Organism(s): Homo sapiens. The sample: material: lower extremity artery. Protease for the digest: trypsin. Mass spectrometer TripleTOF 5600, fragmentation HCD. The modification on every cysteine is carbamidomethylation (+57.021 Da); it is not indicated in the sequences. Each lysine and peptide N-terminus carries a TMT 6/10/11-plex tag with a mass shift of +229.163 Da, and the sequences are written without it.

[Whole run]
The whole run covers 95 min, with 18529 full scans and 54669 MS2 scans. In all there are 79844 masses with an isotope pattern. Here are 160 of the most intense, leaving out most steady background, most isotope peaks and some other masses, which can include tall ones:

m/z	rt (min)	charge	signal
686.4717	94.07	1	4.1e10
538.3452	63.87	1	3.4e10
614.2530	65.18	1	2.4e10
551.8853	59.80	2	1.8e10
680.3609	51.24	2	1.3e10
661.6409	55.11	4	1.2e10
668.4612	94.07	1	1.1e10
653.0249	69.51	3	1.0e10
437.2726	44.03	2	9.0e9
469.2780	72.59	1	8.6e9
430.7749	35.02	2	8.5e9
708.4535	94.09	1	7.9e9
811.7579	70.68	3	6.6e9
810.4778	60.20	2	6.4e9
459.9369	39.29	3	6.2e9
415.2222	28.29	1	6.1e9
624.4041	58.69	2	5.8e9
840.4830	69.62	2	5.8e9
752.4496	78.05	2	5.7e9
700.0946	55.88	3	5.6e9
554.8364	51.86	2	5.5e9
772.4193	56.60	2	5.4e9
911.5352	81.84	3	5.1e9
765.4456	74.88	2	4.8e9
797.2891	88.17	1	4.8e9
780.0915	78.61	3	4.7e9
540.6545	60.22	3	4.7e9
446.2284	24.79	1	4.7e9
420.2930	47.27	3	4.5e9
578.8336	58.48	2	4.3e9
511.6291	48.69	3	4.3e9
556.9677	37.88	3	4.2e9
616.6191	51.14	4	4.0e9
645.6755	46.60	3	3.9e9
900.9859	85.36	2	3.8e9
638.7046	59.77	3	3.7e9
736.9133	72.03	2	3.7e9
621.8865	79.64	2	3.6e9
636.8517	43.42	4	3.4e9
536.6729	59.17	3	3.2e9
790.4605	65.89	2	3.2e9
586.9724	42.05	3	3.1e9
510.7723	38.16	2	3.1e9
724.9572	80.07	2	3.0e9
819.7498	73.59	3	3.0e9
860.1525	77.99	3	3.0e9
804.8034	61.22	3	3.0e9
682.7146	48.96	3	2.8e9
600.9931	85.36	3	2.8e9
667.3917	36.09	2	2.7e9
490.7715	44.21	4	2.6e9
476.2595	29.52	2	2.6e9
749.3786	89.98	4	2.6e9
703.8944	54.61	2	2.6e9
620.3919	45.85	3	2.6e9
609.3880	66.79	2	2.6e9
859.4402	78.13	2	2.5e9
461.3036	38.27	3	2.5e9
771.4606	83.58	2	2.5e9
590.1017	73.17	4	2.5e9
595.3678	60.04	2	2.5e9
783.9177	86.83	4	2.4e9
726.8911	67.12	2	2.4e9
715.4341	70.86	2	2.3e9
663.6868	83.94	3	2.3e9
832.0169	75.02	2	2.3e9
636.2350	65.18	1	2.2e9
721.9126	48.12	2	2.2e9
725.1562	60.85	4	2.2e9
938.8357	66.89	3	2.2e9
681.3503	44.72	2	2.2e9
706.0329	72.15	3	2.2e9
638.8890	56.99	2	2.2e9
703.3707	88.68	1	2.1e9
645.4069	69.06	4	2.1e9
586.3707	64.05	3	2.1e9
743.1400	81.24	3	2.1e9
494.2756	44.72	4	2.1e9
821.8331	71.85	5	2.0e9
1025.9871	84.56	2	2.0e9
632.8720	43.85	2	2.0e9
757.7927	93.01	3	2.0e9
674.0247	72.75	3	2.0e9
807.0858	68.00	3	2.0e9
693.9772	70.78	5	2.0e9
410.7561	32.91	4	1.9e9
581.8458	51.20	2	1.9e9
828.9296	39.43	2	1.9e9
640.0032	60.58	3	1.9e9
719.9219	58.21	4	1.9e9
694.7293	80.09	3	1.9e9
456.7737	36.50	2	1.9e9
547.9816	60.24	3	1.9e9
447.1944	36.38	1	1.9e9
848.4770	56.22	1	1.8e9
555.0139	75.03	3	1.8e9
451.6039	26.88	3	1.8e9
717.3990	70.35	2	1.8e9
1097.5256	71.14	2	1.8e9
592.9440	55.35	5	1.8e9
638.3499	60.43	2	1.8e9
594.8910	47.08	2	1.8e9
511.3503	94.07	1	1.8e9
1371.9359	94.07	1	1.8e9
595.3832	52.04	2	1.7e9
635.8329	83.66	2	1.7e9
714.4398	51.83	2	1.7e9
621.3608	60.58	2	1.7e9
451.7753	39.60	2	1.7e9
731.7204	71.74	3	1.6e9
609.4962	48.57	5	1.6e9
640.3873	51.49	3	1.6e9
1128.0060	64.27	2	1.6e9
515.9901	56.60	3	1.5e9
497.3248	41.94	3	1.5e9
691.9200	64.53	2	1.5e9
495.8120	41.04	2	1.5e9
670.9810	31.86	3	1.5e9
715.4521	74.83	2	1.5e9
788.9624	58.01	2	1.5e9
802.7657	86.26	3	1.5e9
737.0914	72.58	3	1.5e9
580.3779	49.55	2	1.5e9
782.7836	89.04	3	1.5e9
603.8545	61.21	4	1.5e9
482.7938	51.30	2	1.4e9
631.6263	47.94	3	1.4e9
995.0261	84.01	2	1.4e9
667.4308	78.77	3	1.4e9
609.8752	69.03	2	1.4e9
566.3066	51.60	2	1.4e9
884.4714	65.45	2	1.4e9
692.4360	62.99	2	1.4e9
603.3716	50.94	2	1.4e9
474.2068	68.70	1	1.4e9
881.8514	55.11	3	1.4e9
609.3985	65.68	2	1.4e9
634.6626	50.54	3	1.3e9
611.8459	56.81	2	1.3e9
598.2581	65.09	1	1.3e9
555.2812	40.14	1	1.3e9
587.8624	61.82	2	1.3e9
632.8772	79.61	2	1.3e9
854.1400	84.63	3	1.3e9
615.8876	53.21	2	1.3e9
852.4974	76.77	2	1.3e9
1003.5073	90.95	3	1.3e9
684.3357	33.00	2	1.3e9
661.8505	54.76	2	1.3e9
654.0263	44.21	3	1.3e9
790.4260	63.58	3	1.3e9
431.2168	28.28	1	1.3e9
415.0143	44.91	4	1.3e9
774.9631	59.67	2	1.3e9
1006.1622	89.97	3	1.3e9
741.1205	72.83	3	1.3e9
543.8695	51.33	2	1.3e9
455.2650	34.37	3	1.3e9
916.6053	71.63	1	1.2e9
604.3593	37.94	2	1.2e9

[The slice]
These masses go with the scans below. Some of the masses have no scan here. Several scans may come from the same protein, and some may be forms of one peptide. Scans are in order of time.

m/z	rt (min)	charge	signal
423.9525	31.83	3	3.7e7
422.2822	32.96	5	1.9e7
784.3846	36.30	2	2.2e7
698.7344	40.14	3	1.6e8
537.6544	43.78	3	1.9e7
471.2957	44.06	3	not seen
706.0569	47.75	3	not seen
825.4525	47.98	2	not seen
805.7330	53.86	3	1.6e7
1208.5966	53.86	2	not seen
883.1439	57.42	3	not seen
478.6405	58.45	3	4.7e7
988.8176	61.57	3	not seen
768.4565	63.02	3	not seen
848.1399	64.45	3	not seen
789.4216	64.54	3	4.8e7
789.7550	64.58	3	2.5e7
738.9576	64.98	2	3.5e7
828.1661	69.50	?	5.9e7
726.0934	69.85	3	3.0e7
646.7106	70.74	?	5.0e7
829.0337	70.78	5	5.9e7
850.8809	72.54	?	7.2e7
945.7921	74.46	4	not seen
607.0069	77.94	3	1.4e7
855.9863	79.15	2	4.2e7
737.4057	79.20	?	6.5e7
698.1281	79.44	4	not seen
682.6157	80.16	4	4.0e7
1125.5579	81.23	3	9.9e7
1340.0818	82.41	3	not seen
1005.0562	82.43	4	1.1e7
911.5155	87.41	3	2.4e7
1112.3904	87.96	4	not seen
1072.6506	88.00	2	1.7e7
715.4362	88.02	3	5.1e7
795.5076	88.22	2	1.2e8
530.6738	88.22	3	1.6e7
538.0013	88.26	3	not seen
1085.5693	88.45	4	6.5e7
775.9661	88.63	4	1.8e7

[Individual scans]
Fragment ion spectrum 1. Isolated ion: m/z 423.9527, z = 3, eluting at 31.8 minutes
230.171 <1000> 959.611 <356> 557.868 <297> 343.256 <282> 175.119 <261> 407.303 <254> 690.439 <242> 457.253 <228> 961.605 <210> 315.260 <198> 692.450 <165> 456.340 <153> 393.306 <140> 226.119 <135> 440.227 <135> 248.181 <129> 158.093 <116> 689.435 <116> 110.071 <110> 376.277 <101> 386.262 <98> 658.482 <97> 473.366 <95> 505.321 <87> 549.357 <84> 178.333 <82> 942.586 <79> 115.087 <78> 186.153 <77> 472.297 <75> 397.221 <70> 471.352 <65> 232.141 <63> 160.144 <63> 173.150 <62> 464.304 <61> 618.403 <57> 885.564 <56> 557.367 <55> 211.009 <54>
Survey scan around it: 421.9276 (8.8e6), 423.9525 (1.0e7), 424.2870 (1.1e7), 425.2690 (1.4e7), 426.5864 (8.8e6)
Peak identities: 175.119 [y1 +R]; 232.141 [y2 +G]; 457.253 [y4 +PQ]; 464.304 [y6²⁺ +LK]; 343.256 [b1 +I]; 456.340 [b2 +L]; 407.303 [b3²⁺ +K]; 158.093 [y1-NH3]; 440.227 [y4-NH3]; 315.260 [a1]; 230.171 [whole tag]
Ranking:
1) ILKPQGR	65%
2) LIKPQGR	35%
The sequence fits with Ile and with Leu.
Source protein: Titin (TTN, Q8WZ42) (or a close relative)

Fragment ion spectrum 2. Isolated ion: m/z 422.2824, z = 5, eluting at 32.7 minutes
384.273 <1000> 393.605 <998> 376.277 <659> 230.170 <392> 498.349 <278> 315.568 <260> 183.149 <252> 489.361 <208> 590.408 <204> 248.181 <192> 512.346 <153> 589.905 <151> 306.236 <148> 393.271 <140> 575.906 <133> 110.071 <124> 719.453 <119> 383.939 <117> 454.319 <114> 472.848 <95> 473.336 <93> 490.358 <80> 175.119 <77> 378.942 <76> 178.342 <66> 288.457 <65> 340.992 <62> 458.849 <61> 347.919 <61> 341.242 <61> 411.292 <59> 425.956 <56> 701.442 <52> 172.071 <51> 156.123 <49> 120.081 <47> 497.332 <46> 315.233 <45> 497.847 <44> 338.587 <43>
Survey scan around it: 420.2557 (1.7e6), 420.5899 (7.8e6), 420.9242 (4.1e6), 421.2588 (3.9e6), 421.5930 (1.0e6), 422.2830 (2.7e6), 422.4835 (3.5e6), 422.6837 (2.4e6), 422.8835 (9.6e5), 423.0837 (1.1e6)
Peak identities: 376.277 [y1 +K]; 489.361 [y2 +L]; 590.408 [y3 +T]; 719.453 [y4 +E]; 472.848 [b2²⁺ +KK]; 315.568 [b2³⁺]; 347.919 [b3³⁺ +P]; 589.905 [b4²⁺ +H]; 393.605 [b4³⁺]; 425.956 [b5³⁺ +P]; 701.442 [y4-H2O]; 110.071 [Imm-H]; 230.170 [whole tag]
Ranking:
1) KKPHPIETLK	99%
Source protein: Titin (TTN, Q8WZ42)

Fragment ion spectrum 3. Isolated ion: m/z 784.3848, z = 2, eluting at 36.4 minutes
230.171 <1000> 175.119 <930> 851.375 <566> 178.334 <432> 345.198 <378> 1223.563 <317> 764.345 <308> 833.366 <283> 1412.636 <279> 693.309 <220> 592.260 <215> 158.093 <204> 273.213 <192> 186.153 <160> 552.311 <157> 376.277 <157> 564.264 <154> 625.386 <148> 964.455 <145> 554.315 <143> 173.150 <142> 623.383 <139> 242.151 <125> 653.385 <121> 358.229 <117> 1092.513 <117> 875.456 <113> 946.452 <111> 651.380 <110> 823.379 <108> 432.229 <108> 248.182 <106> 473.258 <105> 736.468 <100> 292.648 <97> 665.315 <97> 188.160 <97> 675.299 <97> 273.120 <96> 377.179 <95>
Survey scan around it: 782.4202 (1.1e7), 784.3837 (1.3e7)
Peak identities: 175.119 [y1 +R]; 377.179 [y3 +SD]; 875.456 [y8]; 1223.563 [y11 +SCT]; 345.198 [b1 +D]; 432.229 [b2 +S]; 592.260 [b3 +C]; 693.309 [b4 +T]; 764.345 [b5 +A]; 851.375 [b6 +S]; 964.455 [b7 +L]; 1092.513 [b8 +Q]; 158.093 [y1-NH3]; 273.120 [y2-NH3]; 675.299 [b4-H2O]; 833.366 [b6-H2O]; 946.452 [b7-H2O]; 564.264 [a3]; 665.315 [a4]; 823.379 [a6]; 242.151 [LQ internal]; 230.171 [whole tag]
Ranking:
1) DSCTASLQVSDR	99%
Source protein: Titin (TTN, Q8WZ42)

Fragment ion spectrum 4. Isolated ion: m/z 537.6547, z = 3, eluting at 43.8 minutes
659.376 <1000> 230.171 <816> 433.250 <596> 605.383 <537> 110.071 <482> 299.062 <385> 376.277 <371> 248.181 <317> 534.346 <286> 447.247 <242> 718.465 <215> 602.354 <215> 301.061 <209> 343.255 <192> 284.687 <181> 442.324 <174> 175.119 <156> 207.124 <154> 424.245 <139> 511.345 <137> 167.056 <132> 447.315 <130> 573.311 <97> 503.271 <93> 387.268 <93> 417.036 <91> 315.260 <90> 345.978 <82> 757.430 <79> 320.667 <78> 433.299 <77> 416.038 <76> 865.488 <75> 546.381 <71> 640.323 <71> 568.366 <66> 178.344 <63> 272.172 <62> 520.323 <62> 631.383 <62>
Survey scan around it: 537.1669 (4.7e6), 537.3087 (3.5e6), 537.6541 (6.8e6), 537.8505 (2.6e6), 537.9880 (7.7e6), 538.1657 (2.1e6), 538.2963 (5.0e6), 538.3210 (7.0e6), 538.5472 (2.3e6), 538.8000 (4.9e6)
Peak identities: 376.277 [y1 +K]; 447.315 [y2 +A]; 534.346 [y3 +S]; 605.383 [y4 +A]; 718.465 [y5 +I]; 343.255 [b1 +L]; 442.324 [b2 +V]; 602.354 [b3 +C]; 659.376 [b4 +G]; 447.247 [b6²⁺ +PH]; 315.260 [a1]; 631.383 [a4]; 110.071 [Imm-H]; 230.171 [whole tag]
Ranking:
1) LVCGPHIASAK	99%
Source protein: Titin (TTN, Q8WZ42)

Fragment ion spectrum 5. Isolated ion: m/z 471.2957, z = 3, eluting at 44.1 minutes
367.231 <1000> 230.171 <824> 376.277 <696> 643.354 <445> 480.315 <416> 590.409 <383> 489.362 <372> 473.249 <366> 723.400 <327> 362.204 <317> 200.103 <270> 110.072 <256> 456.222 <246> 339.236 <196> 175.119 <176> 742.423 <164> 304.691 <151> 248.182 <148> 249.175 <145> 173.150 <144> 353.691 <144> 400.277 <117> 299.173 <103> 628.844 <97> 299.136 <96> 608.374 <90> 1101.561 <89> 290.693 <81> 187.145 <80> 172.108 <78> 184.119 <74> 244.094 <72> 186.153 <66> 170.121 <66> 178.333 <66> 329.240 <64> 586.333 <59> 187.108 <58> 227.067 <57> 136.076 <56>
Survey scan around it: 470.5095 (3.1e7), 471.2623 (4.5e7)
Peak identities: 376.277 [y1 +K]; 489.362 [y2 +L]; 590.409 [y3 +T]; 367.231 [b1 +H]; 184.119 [b1²⁺]; 480.315 [b2 +L]; 608.374 [b3 +Q]; 304.691 [b3²⁺]; 723.400 [b4 +D]; 362.204 [b4²⁺]; 353.691 [b4-NH3²⁺]; 339.236 [a1]; 244.094 [QD internal]; 110.072 [Imm-H]; 230.171 [whole tag]
Ranking:
1) HLQDVTLK	99%
Source protein: Titin (TTN, Q8WZ42)

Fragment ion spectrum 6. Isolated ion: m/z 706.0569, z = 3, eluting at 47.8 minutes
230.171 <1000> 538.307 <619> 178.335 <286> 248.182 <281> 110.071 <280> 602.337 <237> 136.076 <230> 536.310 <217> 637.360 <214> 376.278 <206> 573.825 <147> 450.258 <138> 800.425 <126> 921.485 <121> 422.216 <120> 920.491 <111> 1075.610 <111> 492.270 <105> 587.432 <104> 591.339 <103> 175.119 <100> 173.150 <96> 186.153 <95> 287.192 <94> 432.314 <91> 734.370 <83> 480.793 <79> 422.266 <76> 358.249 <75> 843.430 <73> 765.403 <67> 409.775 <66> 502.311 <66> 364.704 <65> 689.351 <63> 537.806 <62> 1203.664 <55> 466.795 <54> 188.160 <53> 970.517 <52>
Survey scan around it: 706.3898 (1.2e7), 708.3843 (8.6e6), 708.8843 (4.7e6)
Peak identities: 376.278 [y1 +K]; 536.310 [y2 +C]; 637.360 [y3 +T]; 800.425 [y4 +Y]; 587.432 [b1 +K]; 358.249 [b3²⁺ +AG]; 480.793 [b5²⁺ +MN]; 1075.610 [b6 +D]; 538.307 [b6²⁺]; 573.825 [b7²⁺ +A]; 1203.664 [b8 +G]; 602.337 [b8²⁺]; 136.076 [Imm-Y]; 230.171 [whole tag]
Ranking:
1) KAGMNDAGLYTCK	99%
Source protein: Titin (TTN, Q8WZ42)

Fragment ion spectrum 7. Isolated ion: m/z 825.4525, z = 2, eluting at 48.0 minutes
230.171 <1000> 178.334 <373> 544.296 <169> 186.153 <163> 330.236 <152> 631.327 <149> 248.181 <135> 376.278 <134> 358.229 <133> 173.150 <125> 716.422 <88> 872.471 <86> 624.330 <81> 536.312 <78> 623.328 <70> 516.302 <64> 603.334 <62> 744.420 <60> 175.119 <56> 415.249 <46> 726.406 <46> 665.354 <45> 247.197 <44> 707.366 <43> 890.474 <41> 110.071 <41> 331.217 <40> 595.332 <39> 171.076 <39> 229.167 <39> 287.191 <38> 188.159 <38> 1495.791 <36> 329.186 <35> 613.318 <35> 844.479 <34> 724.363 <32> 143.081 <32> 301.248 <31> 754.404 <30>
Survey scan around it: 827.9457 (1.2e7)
Peak identities: 376.278 [y1 +K]; 536.312 [y2 +C]; 665.354 [y3 +E]; 358.229 [b1 +Q]; 415.249 [b2 +G]; 544.296 [b3 +E]; 631.327 [b4 +S]; 744.420 [b5 +I]; 872.471 [b6 +Q]; 613.318 [b4-H2O]; 726.406 [b5-H2O]; 330.236 [a1]; 516.302 [a3]; 603.334 [a4]; 716.422 [a5]; 844.479 [a6]; 329.186 [SIQ internal]; 230.171 [whole tag]
Ranking:
1) QGESIQLECK	99%
Source protein: Titin (TTN, Q8WZ42)

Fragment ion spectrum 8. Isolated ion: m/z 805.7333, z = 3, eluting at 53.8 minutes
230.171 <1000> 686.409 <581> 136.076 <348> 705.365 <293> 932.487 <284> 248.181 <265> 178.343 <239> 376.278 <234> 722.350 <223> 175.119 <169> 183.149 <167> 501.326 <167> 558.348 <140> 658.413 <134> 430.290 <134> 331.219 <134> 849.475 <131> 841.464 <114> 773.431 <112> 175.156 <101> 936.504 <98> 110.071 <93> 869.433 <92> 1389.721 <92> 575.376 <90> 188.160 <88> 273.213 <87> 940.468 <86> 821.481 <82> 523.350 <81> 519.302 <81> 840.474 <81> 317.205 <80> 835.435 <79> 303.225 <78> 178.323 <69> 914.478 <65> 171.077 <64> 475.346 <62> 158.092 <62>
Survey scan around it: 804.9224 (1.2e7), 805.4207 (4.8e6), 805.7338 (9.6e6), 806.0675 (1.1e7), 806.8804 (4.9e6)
Peak identities: 175.119 [y1 +R]; 722.350 [y8]; 835.435 [y9 +I]; 932.487 [y10 +P]; 317.205 [b1 +S]; 430.290 [b2 +L]; 501.326 [b3 +A]; 558.348 [b4 +G]; 686.409 [b5 +Q]; 849.475 [b6 +Y]; 936.504 [b7 +S]; 158.092 [y1-NH3]; 914.478 [y10-H2O]; 658.413 [a5]; 821.481 [a6]; 136.076 [Imm-Y]; 230.171 [whole tag]
Ranking:
1) SLAGQYSCTATNPIGSASSSAR	99%
Source protein: Titin (TTN, Q8WZ42)

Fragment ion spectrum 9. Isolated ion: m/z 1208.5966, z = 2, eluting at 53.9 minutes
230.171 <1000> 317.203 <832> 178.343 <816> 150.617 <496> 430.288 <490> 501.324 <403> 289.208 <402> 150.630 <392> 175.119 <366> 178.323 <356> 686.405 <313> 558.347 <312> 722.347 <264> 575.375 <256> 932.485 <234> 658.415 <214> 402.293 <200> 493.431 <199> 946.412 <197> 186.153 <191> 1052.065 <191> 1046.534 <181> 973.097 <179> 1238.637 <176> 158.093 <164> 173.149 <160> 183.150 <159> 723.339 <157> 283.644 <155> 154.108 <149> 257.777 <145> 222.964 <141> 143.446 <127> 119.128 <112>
Peak identities: 175.119 [y1 +R]; 722.347 [y8]; 932.485 [y10 +PI]; 1046.534 [y11 +N]; 317.203 [b1 +S]; 430.288 [b2 +L]; 501.324 [b3 +A]; 558.347 [b4 +G]; 686.405 [b5 +Q]; 158.093 [y1-NH3]; 289.208 [a1]; 402.293 [a2]; 658.415 [a5]; 230.171 [whole tag]
Ranking:
1) SLAGQYSCTATNPIGSASSSAR via the M+1 peak	90%
Source protein: Titin (TTN, Q8WZ42)

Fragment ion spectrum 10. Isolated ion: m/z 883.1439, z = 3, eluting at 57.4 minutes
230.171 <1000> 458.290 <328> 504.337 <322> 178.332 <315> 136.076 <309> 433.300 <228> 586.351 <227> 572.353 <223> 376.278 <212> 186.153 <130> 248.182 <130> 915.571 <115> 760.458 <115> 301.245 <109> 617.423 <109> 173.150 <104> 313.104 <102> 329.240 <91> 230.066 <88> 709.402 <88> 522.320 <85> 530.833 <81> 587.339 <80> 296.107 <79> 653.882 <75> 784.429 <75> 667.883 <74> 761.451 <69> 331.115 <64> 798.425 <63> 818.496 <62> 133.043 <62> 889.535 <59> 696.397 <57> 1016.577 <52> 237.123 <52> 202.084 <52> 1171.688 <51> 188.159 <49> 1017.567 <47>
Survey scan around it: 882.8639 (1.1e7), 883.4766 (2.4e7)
Peak identities: 376.278 [y1 +K]; 433.300 [y2 +G]; 504.337 [y3 +A]; 617.423 [y4 +I]; 818.496 [y6 +SN]; 889.535 [y7 +A]; 329.240 [b1 +V]; 915.571 [b5]; 458.290 [b5²⁺]; 522.320 [b7²⁺ +AG]; 1171.688 [b8 +Q]; 586.351 [b8²⁺]; 667.883 [b9²⁺ +Y]; 798.425 [b11²⁺ +TC]; 709.402 [b10-H2O²⁺]; 301.245 [a1]; 202.084 [SN internal]; 587.339 [GKGD internal]; 133.043 [Imm-C(cam)]; 136.076 [Imm-Y]; 230.171 [whole tag]
Ranking:
1) VGKGDAGQYTCYASNIAGK	99%
Source protein: Titin (TTN, Q8WZ42)

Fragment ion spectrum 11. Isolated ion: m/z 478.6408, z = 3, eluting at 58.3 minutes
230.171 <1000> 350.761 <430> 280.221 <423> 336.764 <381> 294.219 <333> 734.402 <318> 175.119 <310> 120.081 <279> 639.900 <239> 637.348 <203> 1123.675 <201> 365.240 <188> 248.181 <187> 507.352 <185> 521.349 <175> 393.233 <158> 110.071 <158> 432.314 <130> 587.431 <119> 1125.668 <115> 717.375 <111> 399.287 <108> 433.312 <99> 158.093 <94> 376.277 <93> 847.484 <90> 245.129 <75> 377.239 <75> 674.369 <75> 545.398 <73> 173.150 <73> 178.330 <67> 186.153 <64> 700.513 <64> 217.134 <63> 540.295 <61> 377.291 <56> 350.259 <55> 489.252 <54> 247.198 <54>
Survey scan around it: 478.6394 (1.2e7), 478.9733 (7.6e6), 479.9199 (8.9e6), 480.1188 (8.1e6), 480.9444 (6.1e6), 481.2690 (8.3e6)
Peak identities: 175.119 [y1 +R]; 540.295 [y4 +FFA]; 637.348 [y5 +P]; 734.402 [y6 +P]; 847.484 [y7 +L]; 587.431 [b1 +K]; 294.219 [b1²⁺]; 700.513 [b2 +L]; 350.761 [b2²⁺]; 399.287 [b3²⁺ +P]; 521.349 [b5²⁺ +PF]; 158.093 [y1-NH3]; 717.375 [y6-NH3]; 489.252 [PPFF internal]; 120.081 [Imm-F]; 230.171 [whole tag]
Ranking:
1) KLPPFFAR	99%
Source protein: Titin (TTN, Q8WZ42)

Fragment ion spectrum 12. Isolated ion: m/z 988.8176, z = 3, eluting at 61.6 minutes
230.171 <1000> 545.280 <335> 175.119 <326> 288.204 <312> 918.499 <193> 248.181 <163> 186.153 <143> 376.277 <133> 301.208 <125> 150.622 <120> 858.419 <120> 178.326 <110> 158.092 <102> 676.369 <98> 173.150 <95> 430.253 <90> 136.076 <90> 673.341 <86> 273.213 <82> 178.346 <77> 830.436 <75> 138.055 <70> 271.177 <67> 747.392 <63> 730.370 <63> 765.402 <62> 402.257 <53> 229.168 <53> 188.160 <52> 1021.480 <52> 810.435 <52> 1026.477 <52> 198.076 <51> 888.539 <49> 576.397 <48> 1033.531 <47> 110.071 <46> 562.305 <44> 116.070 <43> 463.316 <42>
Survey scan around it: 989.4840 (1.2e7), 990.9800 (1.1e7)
Peak identities: 175.119 [y1 +R]; 288.204 [y2 +L]; 676.369 [y6]; 918.499 [y8 +LE]; 1033.531 [y9 +D]; 301.208 [b1 +A]; 430.253 [b2 +E]; 545.280 [b3 +D]; 673.341 [b4 +Q]; 730.370 [b5 +G]; 858.419 [b6 +Q]; 1021.480 [b7 +Y]; 158.092 [y1-NH3]; 271.177 [y2-NH3]; 273.213 [a1]; 402.257 [a2]; 765.402 [KYED internal]; 136.076 [Imm-Y]; 230.171 [whole tag]
Ranking:
1) AEDQGQYTCKYEDLETSAELR	99%
Source protein: Titin (TTN, Q8WZ42)

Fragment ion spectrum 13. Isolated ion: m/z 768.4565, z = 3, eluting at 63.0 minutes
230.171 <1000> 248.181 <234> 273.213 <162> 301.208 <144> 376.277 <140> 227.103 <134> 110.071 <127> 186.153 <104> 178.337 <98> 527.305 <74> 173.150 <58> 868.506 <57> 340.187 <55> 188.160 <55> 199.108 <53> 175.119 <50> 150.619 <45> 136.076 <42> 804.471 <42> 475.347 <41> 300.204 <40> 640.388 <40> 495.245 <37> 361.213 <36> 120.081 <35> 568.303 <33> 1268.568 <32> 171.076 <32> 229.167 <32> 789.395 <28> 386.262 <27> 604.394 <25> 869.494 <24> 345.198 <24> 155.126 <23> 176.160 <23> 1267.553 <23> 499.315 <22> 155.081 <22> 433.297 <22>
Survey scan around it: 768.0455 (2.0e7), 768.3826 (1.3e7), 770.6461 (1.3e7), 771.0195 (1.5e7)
Peak identities: 376.277 [y1 +K]; 475.347 [y2 +V]; 604.394 [y3 +E]; 804.471 [y5 +AE]; 301.208 [b1 +A]; 527.305 [b3 +PE]; 640.388 [b4 +I]; 868.506 [b6 +ID]; 273.213 [a1]; 499.315 [a3]; 340.187 [PEI internal]; 568.303 [PEIID internal]; 230.171 [whole tag]
Ranking:
1) APEIIDVSSKAEEVK via the M+1 peak	99%
Source protein: Titin (TTN, Q8WZ42)

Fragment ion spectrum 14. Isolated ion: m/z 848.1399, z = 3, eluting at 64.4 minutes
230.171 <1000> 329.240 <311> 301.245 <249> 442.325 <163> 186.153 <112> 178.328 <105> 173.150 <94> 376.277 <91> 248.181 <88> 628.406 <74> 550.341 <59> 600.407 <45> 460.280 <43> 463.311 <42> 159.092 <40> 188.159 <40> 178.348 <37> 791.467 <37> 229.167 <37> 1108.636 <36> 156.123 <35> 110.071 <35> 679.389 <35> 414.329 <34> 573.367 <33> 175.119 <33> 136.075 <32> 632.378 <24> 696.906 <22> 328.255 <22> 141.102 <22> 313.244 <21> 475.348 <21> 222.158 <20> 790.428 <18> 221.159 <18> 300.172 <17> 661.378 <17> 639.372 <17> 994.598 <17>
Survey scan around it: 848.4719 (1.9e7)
Peak identities: 376.277 [y1 +K]; 463.311 [y2 +S]; 550.341 [y3 +S]; 679.389 [y4 +E]; 329.240 [b1 +V]; 442.325 [b2 +L]; 628.406 [b3 +W]; 791.467 [b4 +Y]; 632.378 [b6²⁺ +KD]; 696.906 [b7²⁺ +E]; 661.378 [y4-H2O]; 790.428 [y5-NH3]; 301.245 [a1]; 414.329 [a2]; 600.407 [a3]; 300.172 [LW internal]; 136.075 [Imm-Y]; 159.092 [Imm-W]; 230.171 [whole tag]
Ranking:
1) VLWYKDETEIQESSK	99%
Source protein: Titin (TTN, Q8WZ42)

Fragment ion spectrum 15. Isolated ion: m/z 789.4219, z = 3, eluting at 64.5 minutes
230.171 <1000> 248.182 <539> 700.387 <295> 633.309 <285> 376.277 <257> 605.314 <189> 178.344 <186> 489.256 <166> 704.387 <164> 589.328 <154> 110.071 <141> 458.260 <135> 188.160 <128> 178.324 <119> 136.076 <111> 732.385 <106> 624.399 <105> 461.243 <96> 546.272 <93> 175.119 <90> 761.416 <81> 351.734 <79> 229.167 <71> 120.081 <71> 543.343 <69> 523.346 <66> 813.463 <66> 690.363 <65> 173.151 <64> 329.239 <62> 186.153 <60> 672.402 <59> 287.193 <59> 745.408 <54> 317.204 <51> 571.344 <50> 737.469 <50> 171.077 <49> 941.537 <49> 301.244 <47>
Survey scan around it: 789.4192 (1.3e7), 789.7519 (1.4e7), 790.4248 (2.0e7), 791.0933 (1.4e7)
Peak identities: 376.277 [y1 +K]; 523.346 [y2 +F]; 624.399 [y3 +T]; 737.469 [y4 +I]; 458.260 [b2 +NN]; 571.344 [b3 +I]; 700.387 [b4 +E]; 813.463 [b5 +I]; 941.537 [b6 +Q]; 605.314 [y8-H2O²⁺]; 543.343 [a3]; 120.081 [Imm-F]; 230.171 [whole tag]
Ranking:
1) NNIEIQPTSNCEITFK	99%
Source protein: Titin (TTN, Q8WZ42)

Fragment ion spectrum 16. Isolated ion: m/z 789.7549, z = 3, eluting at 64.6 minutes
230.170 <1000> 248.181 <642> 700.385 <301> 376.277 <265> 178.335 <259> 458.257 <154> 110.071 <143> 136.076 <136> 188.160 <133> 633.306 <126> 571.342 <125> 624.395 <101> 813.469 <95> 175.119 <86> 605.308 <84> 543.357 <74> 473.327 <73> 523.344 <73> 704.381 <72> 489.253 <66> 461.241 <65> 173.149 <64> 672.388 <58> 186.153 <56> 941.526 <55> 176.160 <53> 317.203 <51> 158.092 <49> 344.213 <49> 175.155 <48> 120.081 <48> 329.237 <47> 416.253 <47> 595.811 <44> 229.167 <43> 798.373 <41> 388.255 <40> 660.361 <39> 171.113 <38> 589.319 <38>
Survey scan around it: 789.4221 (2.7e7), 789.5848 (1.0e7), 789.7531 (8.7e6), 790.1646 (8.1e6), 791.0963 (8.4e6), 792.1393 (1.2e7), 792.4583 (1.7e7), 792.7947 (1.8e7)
Peak identities: 376.277 [y1 +K]; 523.344 [y2 +F]; 624.395 [y3 +T]; 344.213 [b1 +N]; 458.257 [b2 +N]; 571.342 [b3 +I]; 700.385 [b4 +E]; 813.469 [b5 +I]; 941.526 [b6 +Q]; 605.308 [y8-H2O²⁺]; 672.388 [a4]; 120.081 [Imm-F]; 230.170 [whole tag]
Ranking:
1) NNIEIQPTSNCEITFK via the M+1 peak	98%
Source protein: Titin (TTN, Q8WZ42)

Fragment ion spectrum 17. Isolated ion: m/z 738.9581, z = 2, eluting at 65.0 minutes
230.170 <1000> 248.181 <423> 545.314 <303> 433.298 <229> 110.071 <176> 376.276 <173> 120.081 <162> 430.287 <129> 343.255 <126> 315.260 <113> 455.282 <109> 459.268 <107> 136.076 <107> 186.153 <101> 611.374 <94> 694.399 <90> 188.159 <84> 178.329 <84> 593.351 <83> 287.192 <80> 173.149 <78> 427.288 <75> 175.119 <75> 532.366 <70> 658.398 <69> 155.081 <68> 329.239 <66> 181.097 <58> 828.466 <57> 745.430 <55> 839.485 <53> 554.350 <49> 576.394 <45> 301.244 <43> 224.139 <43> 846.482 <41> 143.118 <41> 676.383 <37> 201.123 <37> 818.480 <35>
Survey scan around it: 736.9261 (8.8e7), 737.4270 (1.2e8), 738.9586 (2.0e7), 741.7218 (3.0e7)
Peak identities: 376.276 [y1 +K]; 433.298 [y2 +G]; 532.366 [y3 +V]; 343.255 [b1 +L]; 430.287 [b2 +S]; 545.314 [b3 +D]; 658.398 [b4 +I]; 745.430 [b5 +S]; 846.482 [b6 +T]; 828.466 [b6-H2O]; 315.260 [a1]; 818.480 [a6]; 230.170 [whole tag]
Ranking:
1) LSDISTVVGK	99%
Source protein: Titin (TTN, Q8WZ42)

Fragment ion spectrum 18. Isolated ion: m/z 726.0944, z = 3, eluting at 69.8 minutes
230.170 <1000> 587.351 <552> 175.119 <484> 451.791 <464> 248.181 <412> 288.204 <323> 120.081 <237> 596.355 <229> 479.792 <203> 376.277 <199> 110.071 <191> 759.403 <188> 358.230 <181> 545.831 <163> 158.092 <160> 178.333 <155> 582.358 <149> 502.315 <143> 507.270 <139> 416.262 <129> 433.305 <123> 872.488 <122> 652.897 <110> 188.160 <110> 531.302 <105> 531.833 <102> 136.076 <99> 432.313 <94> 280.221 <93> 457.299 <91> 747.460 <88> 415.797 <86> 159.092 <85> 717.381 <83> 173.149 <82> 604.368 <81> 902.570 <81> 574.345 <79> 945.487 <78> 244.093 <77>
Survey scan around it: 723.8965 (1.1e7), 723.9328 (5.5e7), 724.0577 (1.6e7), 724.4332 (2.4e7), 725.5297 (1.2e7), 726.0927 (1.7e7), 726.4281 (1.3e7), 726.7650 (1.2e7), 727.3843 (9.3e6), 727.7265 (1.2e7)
Peak identities: 175.119 [y1 +R]; 288.204 [y2 +L]; 587.351 [y5 +AVE]; 759.403 [y7 +GD]; 872.488 [y8 +I]; 902.570 [b4]; 451.791 [b4²⁺]; 502.315 [b5²⁺ +T]; 545.831 [b6²⁺ +S]; 596.355 [b7²⁺ +T]; 652.897 [b8²⁺ +L]; 158.092 [y1-NH3]; 244.093 [GDA internal]; 230.170 [whole tag]
Ranking:
1) KLSDTSTLIGDAVELR	99%
Source protein: Titin (TTN, Q8WZ42)

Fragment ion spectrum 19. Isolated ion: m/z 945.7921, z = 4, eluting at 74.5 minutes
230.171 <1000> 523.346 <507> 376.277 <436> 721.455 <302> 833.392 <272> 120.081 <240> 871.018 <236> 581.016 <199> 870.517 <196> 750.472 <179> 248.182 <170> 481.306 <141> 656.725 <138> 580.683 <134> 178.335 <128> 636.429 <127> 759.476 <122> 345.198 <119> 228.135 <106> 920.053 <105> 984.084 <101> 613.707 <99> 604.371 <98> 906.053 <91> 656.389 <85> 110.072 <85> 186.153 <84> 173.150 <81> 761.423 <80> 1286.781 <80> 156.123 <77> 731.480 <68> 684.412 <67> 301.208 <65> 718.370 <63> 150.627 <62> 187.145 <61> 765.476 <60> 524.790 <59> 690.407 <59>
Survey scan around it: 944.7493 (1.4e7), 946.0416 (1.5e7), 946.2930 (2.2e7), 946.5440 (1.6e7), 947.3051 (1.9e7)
Peak identities: 376.277 [y1 +K]; 523.346 [y2 +F]; 636.429 [y3 +I]; 750.472 [y4 +N]; 345.198 [b1 +D]; 759.476 [b3 +GK]; 721.455 [b7²⁺]; 481.306 [b7³⁺]; 870.517 [b10²⁺ +SPN]; 580.683 [b10³⁺]; 920.053 [b11²⁺ +V]; 613.707 [b11³⁺]; 984.084 [b12²⁺ +Q]; 656.389 [b12³⁺]; 731.480 [a3]; 228.135 [VQ internal]; 120.081 [Imm-F]; 230.171 [whole tag]; 581.016 [b10³⁺ iso1]; 656.725 [b12³⁺ iso1]; 871.018 [b10²⁺ iso1]
Ranking:
1) DGKPLKDSPNVQTSFLDNTATLNIFK	90%
Source protein: Titin (TTN, Q8WZ42)

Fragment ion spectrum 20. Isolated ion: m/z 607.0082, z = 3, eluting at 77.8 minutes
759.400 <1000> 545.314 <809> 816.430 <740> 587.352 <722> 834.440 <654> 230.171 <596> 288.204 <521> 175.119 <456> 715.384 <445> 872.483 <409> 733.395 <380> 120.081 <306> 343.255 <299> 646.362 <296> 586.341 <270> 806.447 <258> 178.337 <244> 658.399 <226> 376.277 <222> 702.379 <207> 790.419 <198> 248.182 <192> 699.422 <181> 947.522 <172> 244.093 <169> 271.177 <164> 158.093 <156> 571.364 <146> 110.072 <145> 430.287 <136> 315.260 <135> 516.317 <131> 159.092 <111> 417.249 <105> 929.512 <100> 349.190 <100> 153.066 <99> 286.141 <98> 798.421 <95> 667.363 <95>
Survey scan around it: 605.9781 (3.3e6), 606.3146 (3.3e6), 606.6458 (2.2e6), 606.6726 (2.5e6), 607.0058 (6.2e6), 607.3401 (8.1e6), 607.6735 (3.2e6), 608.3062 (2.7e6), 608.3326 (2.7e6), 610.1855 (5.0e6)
Compared with scan 18, this peptide measures about 357.26 Da lighter. The peaks in common include that scan's y1, y2, y5, y7 and y8. Shifted by that mass: scan 18's b4 to 545.314 (b3 here).
Peak identities: 175.119 [y1 +R]; 288.204 [y2 +L]; 417.249 [y3 +E]; 516.317 [y4 +V]; 587.352 [y5 +A]; 702.379 [y6 +D]; 759.400 [y7 +G]; 872.483 [y8 +I]; 343.255 [b1 +L]; 430.287 [b2 +S]; 545.314 [b3 +D]; 646.362 [b4 +T]; 733.395 [b5 +S]; 834.440 [b6 +T]; 947.522 [b7 +L]; 158.093 [y1-NH3]; 271.177 [y2-NH3]; 715.384 [b5-H2O]; 816.430 [b6-H2O]; 929.512 [b7-H2O]; 315.260 [a1]; 806.447 [a6]; 244.093 [GDA internal]; 286.141 [IGD internal]; 230.171 [whole tag]
Ranking:
1) LSDTSTLIGDAVELR	99%
Source protein: Titin (TTN, Q8WZ42)

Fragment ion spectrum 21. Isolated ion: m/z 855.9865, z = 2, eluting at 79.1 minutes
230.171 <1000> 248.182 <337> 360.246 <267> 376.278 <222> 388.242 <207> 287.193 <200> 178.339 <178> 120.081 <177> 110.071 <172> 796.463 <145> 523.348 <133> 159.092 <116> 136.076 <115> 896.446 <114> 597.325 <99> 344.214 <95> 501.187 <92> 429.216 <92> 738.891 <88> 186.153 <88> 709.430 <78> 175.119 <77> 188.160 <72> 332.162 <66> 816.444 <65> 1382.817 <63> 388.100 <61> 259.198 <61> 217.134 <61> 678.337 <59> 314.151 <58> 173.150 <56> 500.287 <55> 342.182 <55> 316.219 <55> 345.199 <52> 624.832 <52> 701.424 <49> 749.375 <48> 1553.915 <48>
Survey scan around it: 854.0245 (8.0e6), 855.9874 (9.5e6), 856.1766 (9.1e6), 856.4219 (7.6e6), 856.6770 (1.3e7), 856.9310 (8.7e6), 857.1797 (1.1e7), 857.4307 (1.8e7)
Peak identities: 376.278 [y1 +K]; 523.348 [y2 +F]; 709.430 [y3 +W]; 796.463 [y4 +S]; 287.193 [b1 +G]; 388.242 [b2 +T]; 816.444 [b6]; 259.198 [a1]; 360.246 [a2]; 314.151 [PFS-H2O internal]; 332.162 [PFS internal]; 342.182 [PPF internal]; 429.216 [PPFS internal]; 120.081 [Imm-F]; 159.092 [Imm-W]; 230.171 [whole tag]
Ranking:
1) GTPPFSVSWFK	99%
Source protein: Titin (TTN, Q8WZ42)

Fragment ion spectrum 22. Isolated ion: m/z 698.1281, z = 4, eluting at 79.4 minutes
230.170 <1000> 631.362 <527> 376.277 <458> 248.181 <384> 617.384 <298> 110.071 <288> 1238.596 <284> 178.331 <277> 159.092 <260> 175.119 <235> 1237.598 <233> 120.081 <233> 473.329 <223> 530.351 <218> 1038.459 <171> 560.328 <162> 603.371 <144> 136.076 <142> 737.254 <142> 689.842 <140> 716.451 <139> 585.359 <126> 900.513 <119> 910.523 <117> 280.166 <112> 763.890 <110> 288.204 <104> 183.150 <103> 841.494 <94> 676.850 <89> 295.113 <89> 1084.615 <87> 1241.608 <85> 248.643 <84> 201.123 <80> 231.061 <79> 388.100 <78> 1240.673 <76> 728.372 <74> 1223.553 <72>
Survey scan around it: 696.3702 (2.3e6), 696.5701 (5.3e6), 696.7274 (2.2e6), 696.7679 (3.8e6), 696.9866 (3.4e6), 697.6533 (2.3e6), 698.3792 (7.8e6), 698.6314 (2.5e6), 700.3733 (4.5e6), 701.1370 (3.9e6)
Peak identities: 376.277 [y1 +K]; 473.329 [y2 +P]; 530.351 [y3 +G]; 617.384 [y4 +S]; 716.451 [y5 +V]; 560.328 [b4]; 631.362 [b5 +A]; 841.494 [b7 +PI]; 1084.615 [b10 +SVG]; 910.523 [b8-H2O]; 603.371 [a5]; 120.081 [Imm-F]; 159.092 [Imm-W]; 230.170 [whole tag]
Ranking:
1) VSGSAPISVGWFQDGNEIVSGPK	90%
Source protein: Titin (TTN, Q8WZ42)

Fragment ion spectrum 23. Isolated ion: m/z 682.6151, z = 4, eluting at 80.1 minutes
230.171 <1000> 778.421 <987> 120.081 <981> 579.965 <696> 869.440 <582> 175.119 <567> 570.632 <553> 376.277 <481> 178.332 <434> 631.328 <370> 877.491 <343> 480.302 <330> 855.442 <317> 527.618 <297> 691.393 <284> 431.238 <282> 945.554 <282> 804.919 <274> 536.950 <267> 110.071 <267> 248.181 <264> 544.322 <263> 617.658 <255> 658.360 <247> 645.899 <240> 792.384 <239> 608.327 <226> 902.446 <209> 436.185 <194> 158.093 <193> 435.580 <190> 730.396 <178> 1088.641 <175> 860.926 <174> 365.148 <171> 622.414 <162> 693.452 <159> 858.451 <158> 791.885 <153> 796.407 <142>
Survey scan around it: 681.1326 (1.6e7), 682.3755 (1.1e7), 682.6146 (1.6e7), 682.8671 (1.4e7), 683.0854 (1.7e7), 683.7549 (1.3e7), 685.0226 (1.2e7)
Peak identities: 175.119 [y1 +R]; 431.238 [y3 +QQ]; 544.322 [y4 +I]; 691.393 [y5 +F]; 778.421 [y6 +S]; 877.491 [y7 +V]; 804.919 [b9²⁺]; 536.950 [b9³⁺]; 869.440 [b10²⁺ +E]; 579.965 [b10³⁺]; 617.658 [b11³⁺ +L]; 158.093 [y1-NH3]; 796.407 [b9-NH3²⁺]; 860.926 [b10-NH3²⁺]; 120.081 [Imm-F]; 230.171 [whole tag]
Ranking:
1) SERDEKEFEELVSFIQQR	90%
Source protein: Titin (TTN, Q8WZ42)

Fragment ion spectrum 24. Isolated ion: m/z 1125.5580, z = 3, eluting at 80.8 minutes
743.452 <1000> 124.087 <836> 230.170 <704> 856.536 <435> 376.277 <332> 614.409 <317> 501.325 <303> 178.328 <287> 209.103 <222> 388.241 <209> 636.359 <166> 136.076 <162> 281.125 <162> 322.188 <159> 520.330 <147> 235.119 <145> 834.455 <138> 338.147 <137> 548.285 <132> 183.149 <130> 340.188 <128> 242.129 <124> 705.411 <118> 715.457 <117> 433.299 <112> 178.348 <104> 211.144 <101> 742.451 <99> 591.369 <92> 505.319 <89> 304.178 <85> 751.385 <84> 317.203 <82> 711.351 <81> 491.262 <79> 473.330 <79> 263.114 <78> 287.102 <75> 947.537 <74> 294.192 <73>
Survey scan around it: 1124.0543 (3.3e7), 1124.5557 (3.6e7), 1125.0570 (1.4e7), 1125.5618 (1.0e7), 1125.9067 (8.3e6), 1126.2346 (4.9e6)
Peak identities: 376.277 [y1 +K]; 433.299 [y2 +G]; 520.330 [y3 +S]; 591.369 [y4 +A]; 705.411 [y5 +N]; 834.455 [y6 +E]; 947.537 [y7 +I]; 317.203 [b1 +S]; 388.241 [b2 +A]; 501.325 [b3 +I]; 614.409 [b4 +L]; 743.452 [b5 +E]; 856.536 [b6 +I]; 473.330 [a3]; 715.457 [a5]; 183.149 [IP-CO internal]; 211.144 [IP internal]; 340.188 [EIP internal]; 136.076 [Imm-Y]; 230.170 [whole tag]
Ranking:
1) SAILEIPSSTVEDAGQYNCYIENASGK	90%
Source protein: Titin (TTN, Q8WZ42)

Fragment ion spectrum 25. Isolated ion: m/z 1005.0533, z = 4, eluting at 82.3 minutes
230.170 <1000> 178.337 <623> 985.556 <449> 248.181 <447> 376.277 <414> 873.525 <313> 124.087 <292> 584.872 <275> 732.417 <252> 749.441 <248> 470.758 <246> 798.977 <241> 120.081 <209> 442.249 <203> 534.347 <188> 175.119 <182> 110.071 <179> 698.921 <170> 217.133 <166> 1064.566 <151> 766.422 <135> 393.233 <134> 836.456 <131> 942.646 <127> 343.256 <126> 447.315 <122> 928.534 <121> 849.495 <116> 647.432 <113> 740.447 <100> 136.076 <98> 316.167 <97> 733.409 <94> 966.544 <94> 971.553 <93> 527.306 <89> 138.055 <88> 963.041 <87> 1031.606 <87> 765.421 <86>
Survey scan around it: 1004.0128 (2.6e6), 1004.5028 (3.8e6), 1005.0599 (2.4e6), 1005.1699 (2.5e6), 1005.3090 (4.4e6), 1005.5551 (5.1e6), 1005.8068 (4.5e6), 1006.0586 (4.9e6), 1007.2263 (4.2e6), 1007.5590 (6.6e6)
Peak identities: 376.277 [y1 +K]; 447.315 [y2 +A]; 534.347 [y3 +S]; 647.432 [y4 +L]; 873.525 [y6 +PE]; 1031.606 [y8 +GT]; 343.256 [b1 +I]; 942.646 [b4 +IEK]; 584.872 [b6²⁺ +PE]; 698.921 [b8²⁺ +PM]; 749.441 [b9²⁺ +T]; 798.977 [b10²⁺ +V]; 849.495 [b11²⁺ +T]; 928.534 [b13²⁺ +TG]; 985.556 [b14²⁺ +N]; 316.167 [PFA internal]; 120.081 [Imm-F]; 230.170 [whole tag]
Ranking:
1) IIEKPEPMTVTTGNPFALECVVTGTPELSAK	99%
Source protein: Titin (TTN, Q8WZ42)

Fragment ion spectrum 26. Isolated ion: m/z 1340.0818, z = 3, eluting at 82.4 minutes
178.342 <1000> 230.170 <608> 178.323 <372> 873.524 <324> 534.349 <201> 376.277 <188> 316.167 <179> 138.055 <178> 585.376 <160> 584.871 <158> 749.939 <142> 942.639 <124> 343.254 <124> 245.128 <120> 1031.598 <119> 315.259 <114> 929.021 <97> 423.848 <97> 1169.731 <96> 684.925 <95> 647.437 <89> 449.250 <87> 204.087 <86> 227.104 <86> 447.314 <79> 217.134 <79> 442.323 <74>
Peak identities: 376.277 [y1 +K]; 447.314 [y2 +A]; 534.349 [y3 +S]; 647.437 [y4 +L]; 873.524 [y6 +PE]; 1031.598 [y8 +GT]; 343.254 [b1 +I]; 585.376 [b3 +IE]; 942.639 [b4 +K]; 584.871 [b6²⁺ +PE]; 315.259 [a1]; 316.167 [PFA internal]; 230.170 [whole tag]
Ranking:
1) IIEKPEPMTVTTGNPFALECVVTGTPELSAK via the M+1 peak	85%
Source protein: Titin (TTN, Q8WZ42)

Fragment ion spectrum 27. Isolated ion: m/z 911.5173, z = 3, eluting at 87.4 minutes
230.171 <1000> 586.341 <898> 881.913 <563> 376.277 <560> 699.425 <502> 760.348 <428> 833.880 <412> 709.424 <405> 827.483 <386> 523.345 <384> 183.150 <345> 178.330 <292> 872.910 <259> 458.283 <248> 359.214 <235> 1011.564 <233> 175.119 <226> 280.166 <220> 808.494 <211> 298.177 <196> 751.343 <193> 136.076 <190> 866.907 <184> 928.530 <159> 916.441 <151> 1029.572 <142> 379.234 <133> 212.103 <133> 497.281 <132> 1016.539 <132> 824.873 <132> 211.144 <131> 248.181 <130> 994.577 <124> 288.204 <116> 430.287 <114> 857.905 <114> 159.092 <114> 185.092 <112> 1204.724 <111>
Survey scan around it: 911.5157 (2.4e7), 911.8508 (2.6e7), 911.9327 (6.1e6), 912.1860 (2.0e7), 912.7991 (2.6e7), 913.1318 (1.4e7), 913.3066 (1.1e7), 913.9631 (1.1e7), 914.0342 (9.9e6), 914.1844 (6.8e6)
Peak identities: 376.277 [y1 +K]; 523.345 [y2 +F]; 709.424 [y3 +W]; 808.494 [y4 +V]; 1204.724 [y8]; 359.214 [b1 +E]; 458.283 [b2 +V]; 586.341 [b3 +Q]; 699.425 [b4 +L]; 827.483 [b5 +Q]; 928.530 [b6 +T]; 1029.572 [b7 +T]; 1011.564 [b7-H2O]; 430.287 [a2]; 183.150 [PI-CO internal]; 211.144 [PI internal]; 280.166 [PIS-H2O internal]; 298.177 [PIS internal]; 159.092 [Imm-W]; 230.171 [whole tag]
Ranking:
1) EVQLQTTIEGAEPISVVWFK	99%
Source protein: Titin (TTN, Q8WZ42)

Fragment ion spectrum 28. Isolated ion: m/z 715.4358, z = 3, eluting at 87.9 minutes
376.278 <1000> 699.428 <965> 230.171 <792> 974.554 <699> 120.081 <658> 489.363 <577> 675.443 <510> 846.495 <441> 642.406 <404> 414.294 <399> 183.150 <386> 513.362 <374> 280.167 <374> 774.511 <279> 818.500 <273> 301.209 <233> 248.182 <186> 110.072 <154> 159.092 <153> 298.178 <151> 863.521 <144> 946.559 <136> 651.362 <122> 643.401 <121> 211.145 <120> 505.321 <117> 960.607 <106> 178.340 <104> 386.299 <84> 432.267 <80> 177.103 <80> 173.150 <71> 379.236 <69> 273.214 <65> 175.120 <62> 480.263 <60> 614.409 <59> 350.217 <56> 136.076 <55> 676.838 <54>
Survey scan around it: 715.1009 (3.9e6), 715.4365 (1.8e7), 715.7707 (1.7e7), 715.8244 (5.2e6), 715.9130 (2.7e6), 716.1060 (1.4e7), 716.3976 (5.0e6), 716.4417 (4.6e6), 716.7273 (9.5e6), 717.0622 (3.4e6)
Peak identities: 376.278 [y1 +K]; 489.363 [y2 +L]; 675.443 [y3 +W]; 774.511 [y4 +V]; 960.607 [y6 +SV]; 301.209 [b1 +A]; 414.294 [b2 +I]; 513.362 [b3 +V]; 642.406 [b4 +E]; 699.428 [b5 +G]; 846.495 [b6 +F]; 974.554 [b7 +Q]; 273.214 [a1]; 386.299 [a2]; 614.409 [a4]; 818.500 [a6]; 946.559 [a7]; 183.150 [PI-CO internal]; 211.145 [PI internal]; 280.167 [PIS-H2O internal]; 298.178 [PIS internal]; 120.081 [Imm-F]; 159.092 [Imm-W]; 230.171 [whole tag]
Ranking:
1) AIVEGFQPISVVWLK	99%
Source protein: Titin (TTN, Q8WZ42)

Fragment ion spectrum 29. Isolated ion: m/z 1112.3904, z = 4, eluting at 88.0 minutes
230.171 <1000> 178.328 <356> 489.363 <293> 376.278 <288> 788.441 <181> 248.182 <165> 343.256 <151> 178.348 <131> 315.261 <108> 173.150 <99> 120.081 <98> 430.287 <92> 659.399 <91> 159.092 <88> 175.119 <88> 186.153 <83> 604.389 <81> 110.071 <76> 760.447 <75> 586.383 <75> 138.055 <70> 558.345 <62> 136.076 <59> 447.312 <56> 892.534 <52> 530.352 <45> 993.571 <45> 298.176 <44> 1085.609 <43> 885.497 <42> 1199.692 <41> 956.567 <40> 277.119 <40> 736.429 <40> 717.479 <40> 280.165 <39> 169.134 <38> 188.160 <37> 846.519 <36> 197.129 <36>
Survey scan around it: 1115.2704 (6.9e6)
Peak identities: 376.278 [y1 +K]; 489.363 [y2 +I]; 604.389 [y3 +D]; 717.479 [y4 +I]; 846.519 [y5 +E]; 993.571 [y6 +F]; 343.256 [b1 +L]; 430.287 [b2 +S]; 558.345 [b3 +Q]; 659.399 [b4 +T]; 788.441 [b5 +E]; 885.497 [b6 +P]; 1085.609 [b8 +VT]; 892.534 [b12²⁺]; 586.383 [y3-H2O]; 315.261 [a1]; 530.352 [a3]; 760.447 [a5]; 169.134 [PV-CO internal]; 197.129 [PV internal]; 277.119 [FE internal]; 280.165 [PVT-H2O internal]; 298.176 [PVT internal]; 120.081 [Imm-F]; 230.171 [whole tag]
Ranking:
1) LSQTEPVTLIKDIENQTVLKDNDAVFEIDIK via the M+1 peak	85%
Source protein: Titin (TTN, Q8WZ42)

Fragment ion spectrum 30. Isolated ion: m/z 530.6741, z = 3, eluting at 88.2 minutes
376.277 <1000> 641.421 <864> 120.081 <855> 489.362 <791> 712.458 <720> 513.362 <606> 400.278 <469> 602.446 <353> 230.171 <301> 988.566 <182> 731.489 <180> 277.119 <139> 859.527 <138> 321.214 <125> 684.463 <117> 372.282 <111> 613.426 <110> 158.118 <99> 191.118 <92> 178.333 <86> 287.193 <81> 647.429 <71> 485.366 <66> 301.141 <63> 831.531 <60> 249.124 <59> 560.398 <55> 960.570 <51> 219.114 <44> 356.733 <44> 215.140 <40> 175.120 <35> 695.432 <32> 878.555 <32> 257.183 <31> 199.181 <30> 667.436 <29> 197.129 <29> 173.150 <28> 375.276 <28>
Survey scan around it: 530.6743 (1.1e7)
Peak identities: 376.277 [y1 +K]; 489.362 [y2 +L]; 602.446 [y3 +L]; 731.489 [y4 +E]; 878.555 [y5 +F]; 287.193 [b1 +G]; 400.278 [b2 +L]; 513.362 [b3 +L]; 641.421 [b4 +Q]; 712.458 [b5 +A]; 859.527 [b6 +F]; 988.566 [b7 +E]; 695.432 [b5-NH3]; 372.282 [a2]; 485.366 [a3]; 613.426 [a4]; 684.463 [a5]; 831.531 [a6]; 960.570 [a7]; 191.118 [AF-CO internal]; 219.114 [AF internal]; 249.124 [FE-CO internal]; 277.119 [FE internal]; 120.081 [Imm-F]; 230.171 [whole tag]
Ranking:
1) GLLQAFELLK	99%
Source protein: Titin (TTN, Q8WZ42)

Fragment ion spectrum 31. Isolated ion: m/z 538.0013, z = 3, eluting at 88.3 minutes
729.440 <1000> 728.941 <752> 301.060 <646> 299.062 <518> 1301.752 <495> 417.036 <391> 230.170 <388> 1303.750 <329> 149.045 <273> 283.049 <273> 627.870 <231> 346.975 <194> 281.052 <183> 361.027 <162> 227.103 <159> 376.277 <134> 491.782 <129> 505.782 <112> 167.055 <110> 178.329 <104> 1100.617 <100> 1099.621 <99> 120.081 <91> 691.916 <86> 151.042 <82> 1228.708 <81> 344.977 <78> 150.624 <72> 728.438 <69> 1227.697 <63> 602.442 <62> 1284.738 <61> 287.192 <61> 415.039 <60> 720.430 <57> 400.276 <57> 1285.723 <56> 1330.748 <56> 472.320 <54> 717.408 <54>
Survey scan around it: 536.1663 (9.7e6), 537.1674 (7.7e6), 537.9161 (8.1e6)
Peak identities: 376.277 [y1 +K]; 602.442 [y3 +LL]; 1099.621 [y7]; 287.192 [b1 +G]; 400.276 [b2 +L]; 120.081 [Imm-F]; 230.170 [whole tag]; 1100.617 [y7 iso1]
Ranking:
1) GLLQAFELLK and a sodium ion in place of a proton (+21.982 Da), position not fixed by the fragments	40%
Source protein: Titin (TTN, Q8WZ42), if the peptide is right

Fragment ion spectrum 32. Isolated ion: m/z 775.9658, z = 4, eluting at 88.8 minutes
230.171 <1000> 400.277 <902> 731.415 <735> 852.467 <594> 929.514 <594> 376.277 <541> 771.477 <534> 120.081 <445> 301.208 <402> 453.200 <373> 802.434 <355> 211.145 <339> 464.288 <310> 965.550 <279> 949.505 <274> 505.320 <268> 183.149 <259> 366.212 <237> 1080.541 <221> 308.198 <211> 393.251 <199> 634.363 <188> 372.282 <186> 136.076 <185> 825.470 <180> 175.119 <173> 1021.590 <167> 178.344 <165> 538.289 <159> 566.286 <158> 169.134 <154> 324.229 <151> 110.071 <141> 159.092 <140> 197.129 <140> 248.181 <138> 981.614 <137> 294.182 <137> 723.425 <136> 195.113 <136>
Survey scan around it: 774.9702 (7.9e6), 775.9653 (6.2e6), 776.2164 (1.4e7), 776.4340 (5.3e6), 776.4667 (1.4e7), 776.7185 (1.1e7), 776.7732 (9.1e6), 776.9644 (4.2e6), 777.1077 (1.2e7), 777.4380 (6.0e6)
Peak identities: 376.277 [y1 +K]; 505.320 [y2 +E]; 634.363 [y3 +E]; 731.415 [y4 +P]; 366.212 [y4²⁺]; 929.514 [y6 +PT]; 301.208 [b1 +A]; 400.277 [b2 +V]; 723.425 [b5 +PPE]; 852.467 [b6 +E]; 965.550 [b7 +I]; 372.282 [a2]; 169.134 [VP-CO internal]; 183.149 [IP-CO internal]; 195.113 [PP internal]; 197.129 [VP internal]; 211.145 [IP internal]; 294.182 [VPP internal]; 308.198 [IPP internal]; 324.229 [IPL internal]; 393.251 [PPVV internal]; 453.200 [PPEE internal]; 464.288 [PPVVA internal]; 566.286 [PPEEI internal]; 230.171 [whole tag]
Ranking:
1) AVPPEEIPPVVAPPIPLLLPTPEEK	90%
Source protein: Titin (TTN, Q8WZ42)

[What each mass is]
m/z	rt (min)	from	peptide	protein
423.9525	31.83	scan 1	ILKPQGR (I or L uncertain)	TTN (or a close relative)
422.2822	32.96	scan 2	KKPHPIETLK	TTN
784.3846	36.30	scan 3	DSCTASLQVSDR	TTN
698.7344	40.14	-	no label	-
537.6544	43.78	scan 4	LVCGPHIASAK	TTN
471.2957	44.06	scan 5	HLQDVTLK	TTN
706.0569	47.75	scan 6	KAGMNDAGLYTCK	TTN
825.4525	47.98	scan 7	QGESIQLECK	TTN
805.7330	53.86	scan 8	SLAGQYSCTATNPIGSASSSAR	TTN
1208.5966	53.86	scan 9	SLAGQYSCTATNPIGSASSSAR via the M+1 peak	TTN
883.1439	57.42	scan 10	VGKGDAGQYTCYASNIAGK	TTN
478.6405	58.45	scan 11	KLPPFFAR	TTN
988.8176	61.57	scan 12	AEDQGQYTCKYEDLETSAELR	TTN
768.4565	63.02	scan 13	APEIIDVSSKAEEVK via the M+1 peak	TTN
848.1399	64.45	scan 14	VLWYKDETEIQESSK	TTN
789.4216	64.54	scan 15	NNIEIQPTSNCEITFK	TTN
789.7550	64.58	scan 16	NNIEIQPTSNCEITFK via the M+1 peak	TTN
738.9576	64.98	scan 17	LSDISTVVGK	TTN
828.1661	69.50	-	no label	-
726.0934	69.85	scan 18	KLSDTSTLIGDAVELR	TTN
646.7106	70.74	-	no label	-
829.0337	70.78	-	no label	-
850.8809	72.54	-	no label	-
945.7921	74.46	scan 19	DGKPLKDSPNVQTSFLDNTATLNIFK	TTN
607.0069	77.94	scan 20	LSDTSTLIGDAVELR	TTN
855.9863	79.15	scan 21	GTPPFSVSWFK	TTN
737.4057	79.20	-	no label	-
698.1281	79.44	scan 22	VSGSAPISVGWFQDGNEIVSGPK	TTN
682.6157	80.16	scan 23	SERDEKEFEELVSFIQQR	TTN
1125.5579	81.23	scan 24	SAILEIPSSTVEDAGQYNCYIENASGK	TTN
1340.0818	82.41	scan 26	IIEKPEPMTVTTGNPFALECVVTGTPELSAK via the M+1 peak	TTN
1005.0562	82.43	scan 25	IIEKPEPMTVTTGNPFALECVVTGTPELSAK	TTN
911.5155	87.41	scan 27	EVQLQTTIEGAEPISVVWFK	TTN
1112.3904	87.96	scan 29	LSQTEPVTLIKDIENQTVLKDNDAVFEIDIK via the M+1 peak	TTN
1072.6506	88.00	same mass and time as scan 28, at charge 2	AIVEGFQPISVVWLK	TTN
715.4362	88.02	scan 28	AIVEGFQPISVVWLK	TTN
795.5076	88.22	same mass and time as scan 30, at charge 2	GLLQAFELLK	TTN
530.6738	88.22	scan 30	GLLQAFELLK	TTN
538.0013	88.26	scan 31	GLLQAFELLK, carrying a sodium ion in place of a proton (+21.982 Da) at an undetermined site (only a guess)	TTN, if the peptide is right
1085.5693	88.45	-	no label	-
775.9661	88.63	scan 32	AVPPEEIPPVVAPPIPLLLPTPEEK	TTN

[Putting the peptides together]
- Scans 1, 2, 3, 4, 5, 6, 7, 8, 9, 10, 11, 12, 13, 14, 15, 16, 17, 18, 19, 20, 21, 22, 23, 24, 25, 26, 27, 28, 29, 30 and 32: 28 peptides of Titin (TTN, Q8WZ42). These scans cover residues 7305-7314, 7483-7513, 7574-7604, 7691-7713, 8040-8047, 8201-8219, 8264-8278, 8330-8339, 8425-8454, 8594-8605, 8727-8737, 8849-8875, 9020-9045, 9049-9070, 9213-9228, 9238-9250, 9532-9541, 9559-9607, 9656-9666, 9677-9684, 9710-9716, 9735-9755, 9878-9902 and 9951-9965 of its 34350 residues. 1 of the peptides could also come from a close relative. Scan 31 may belong here too.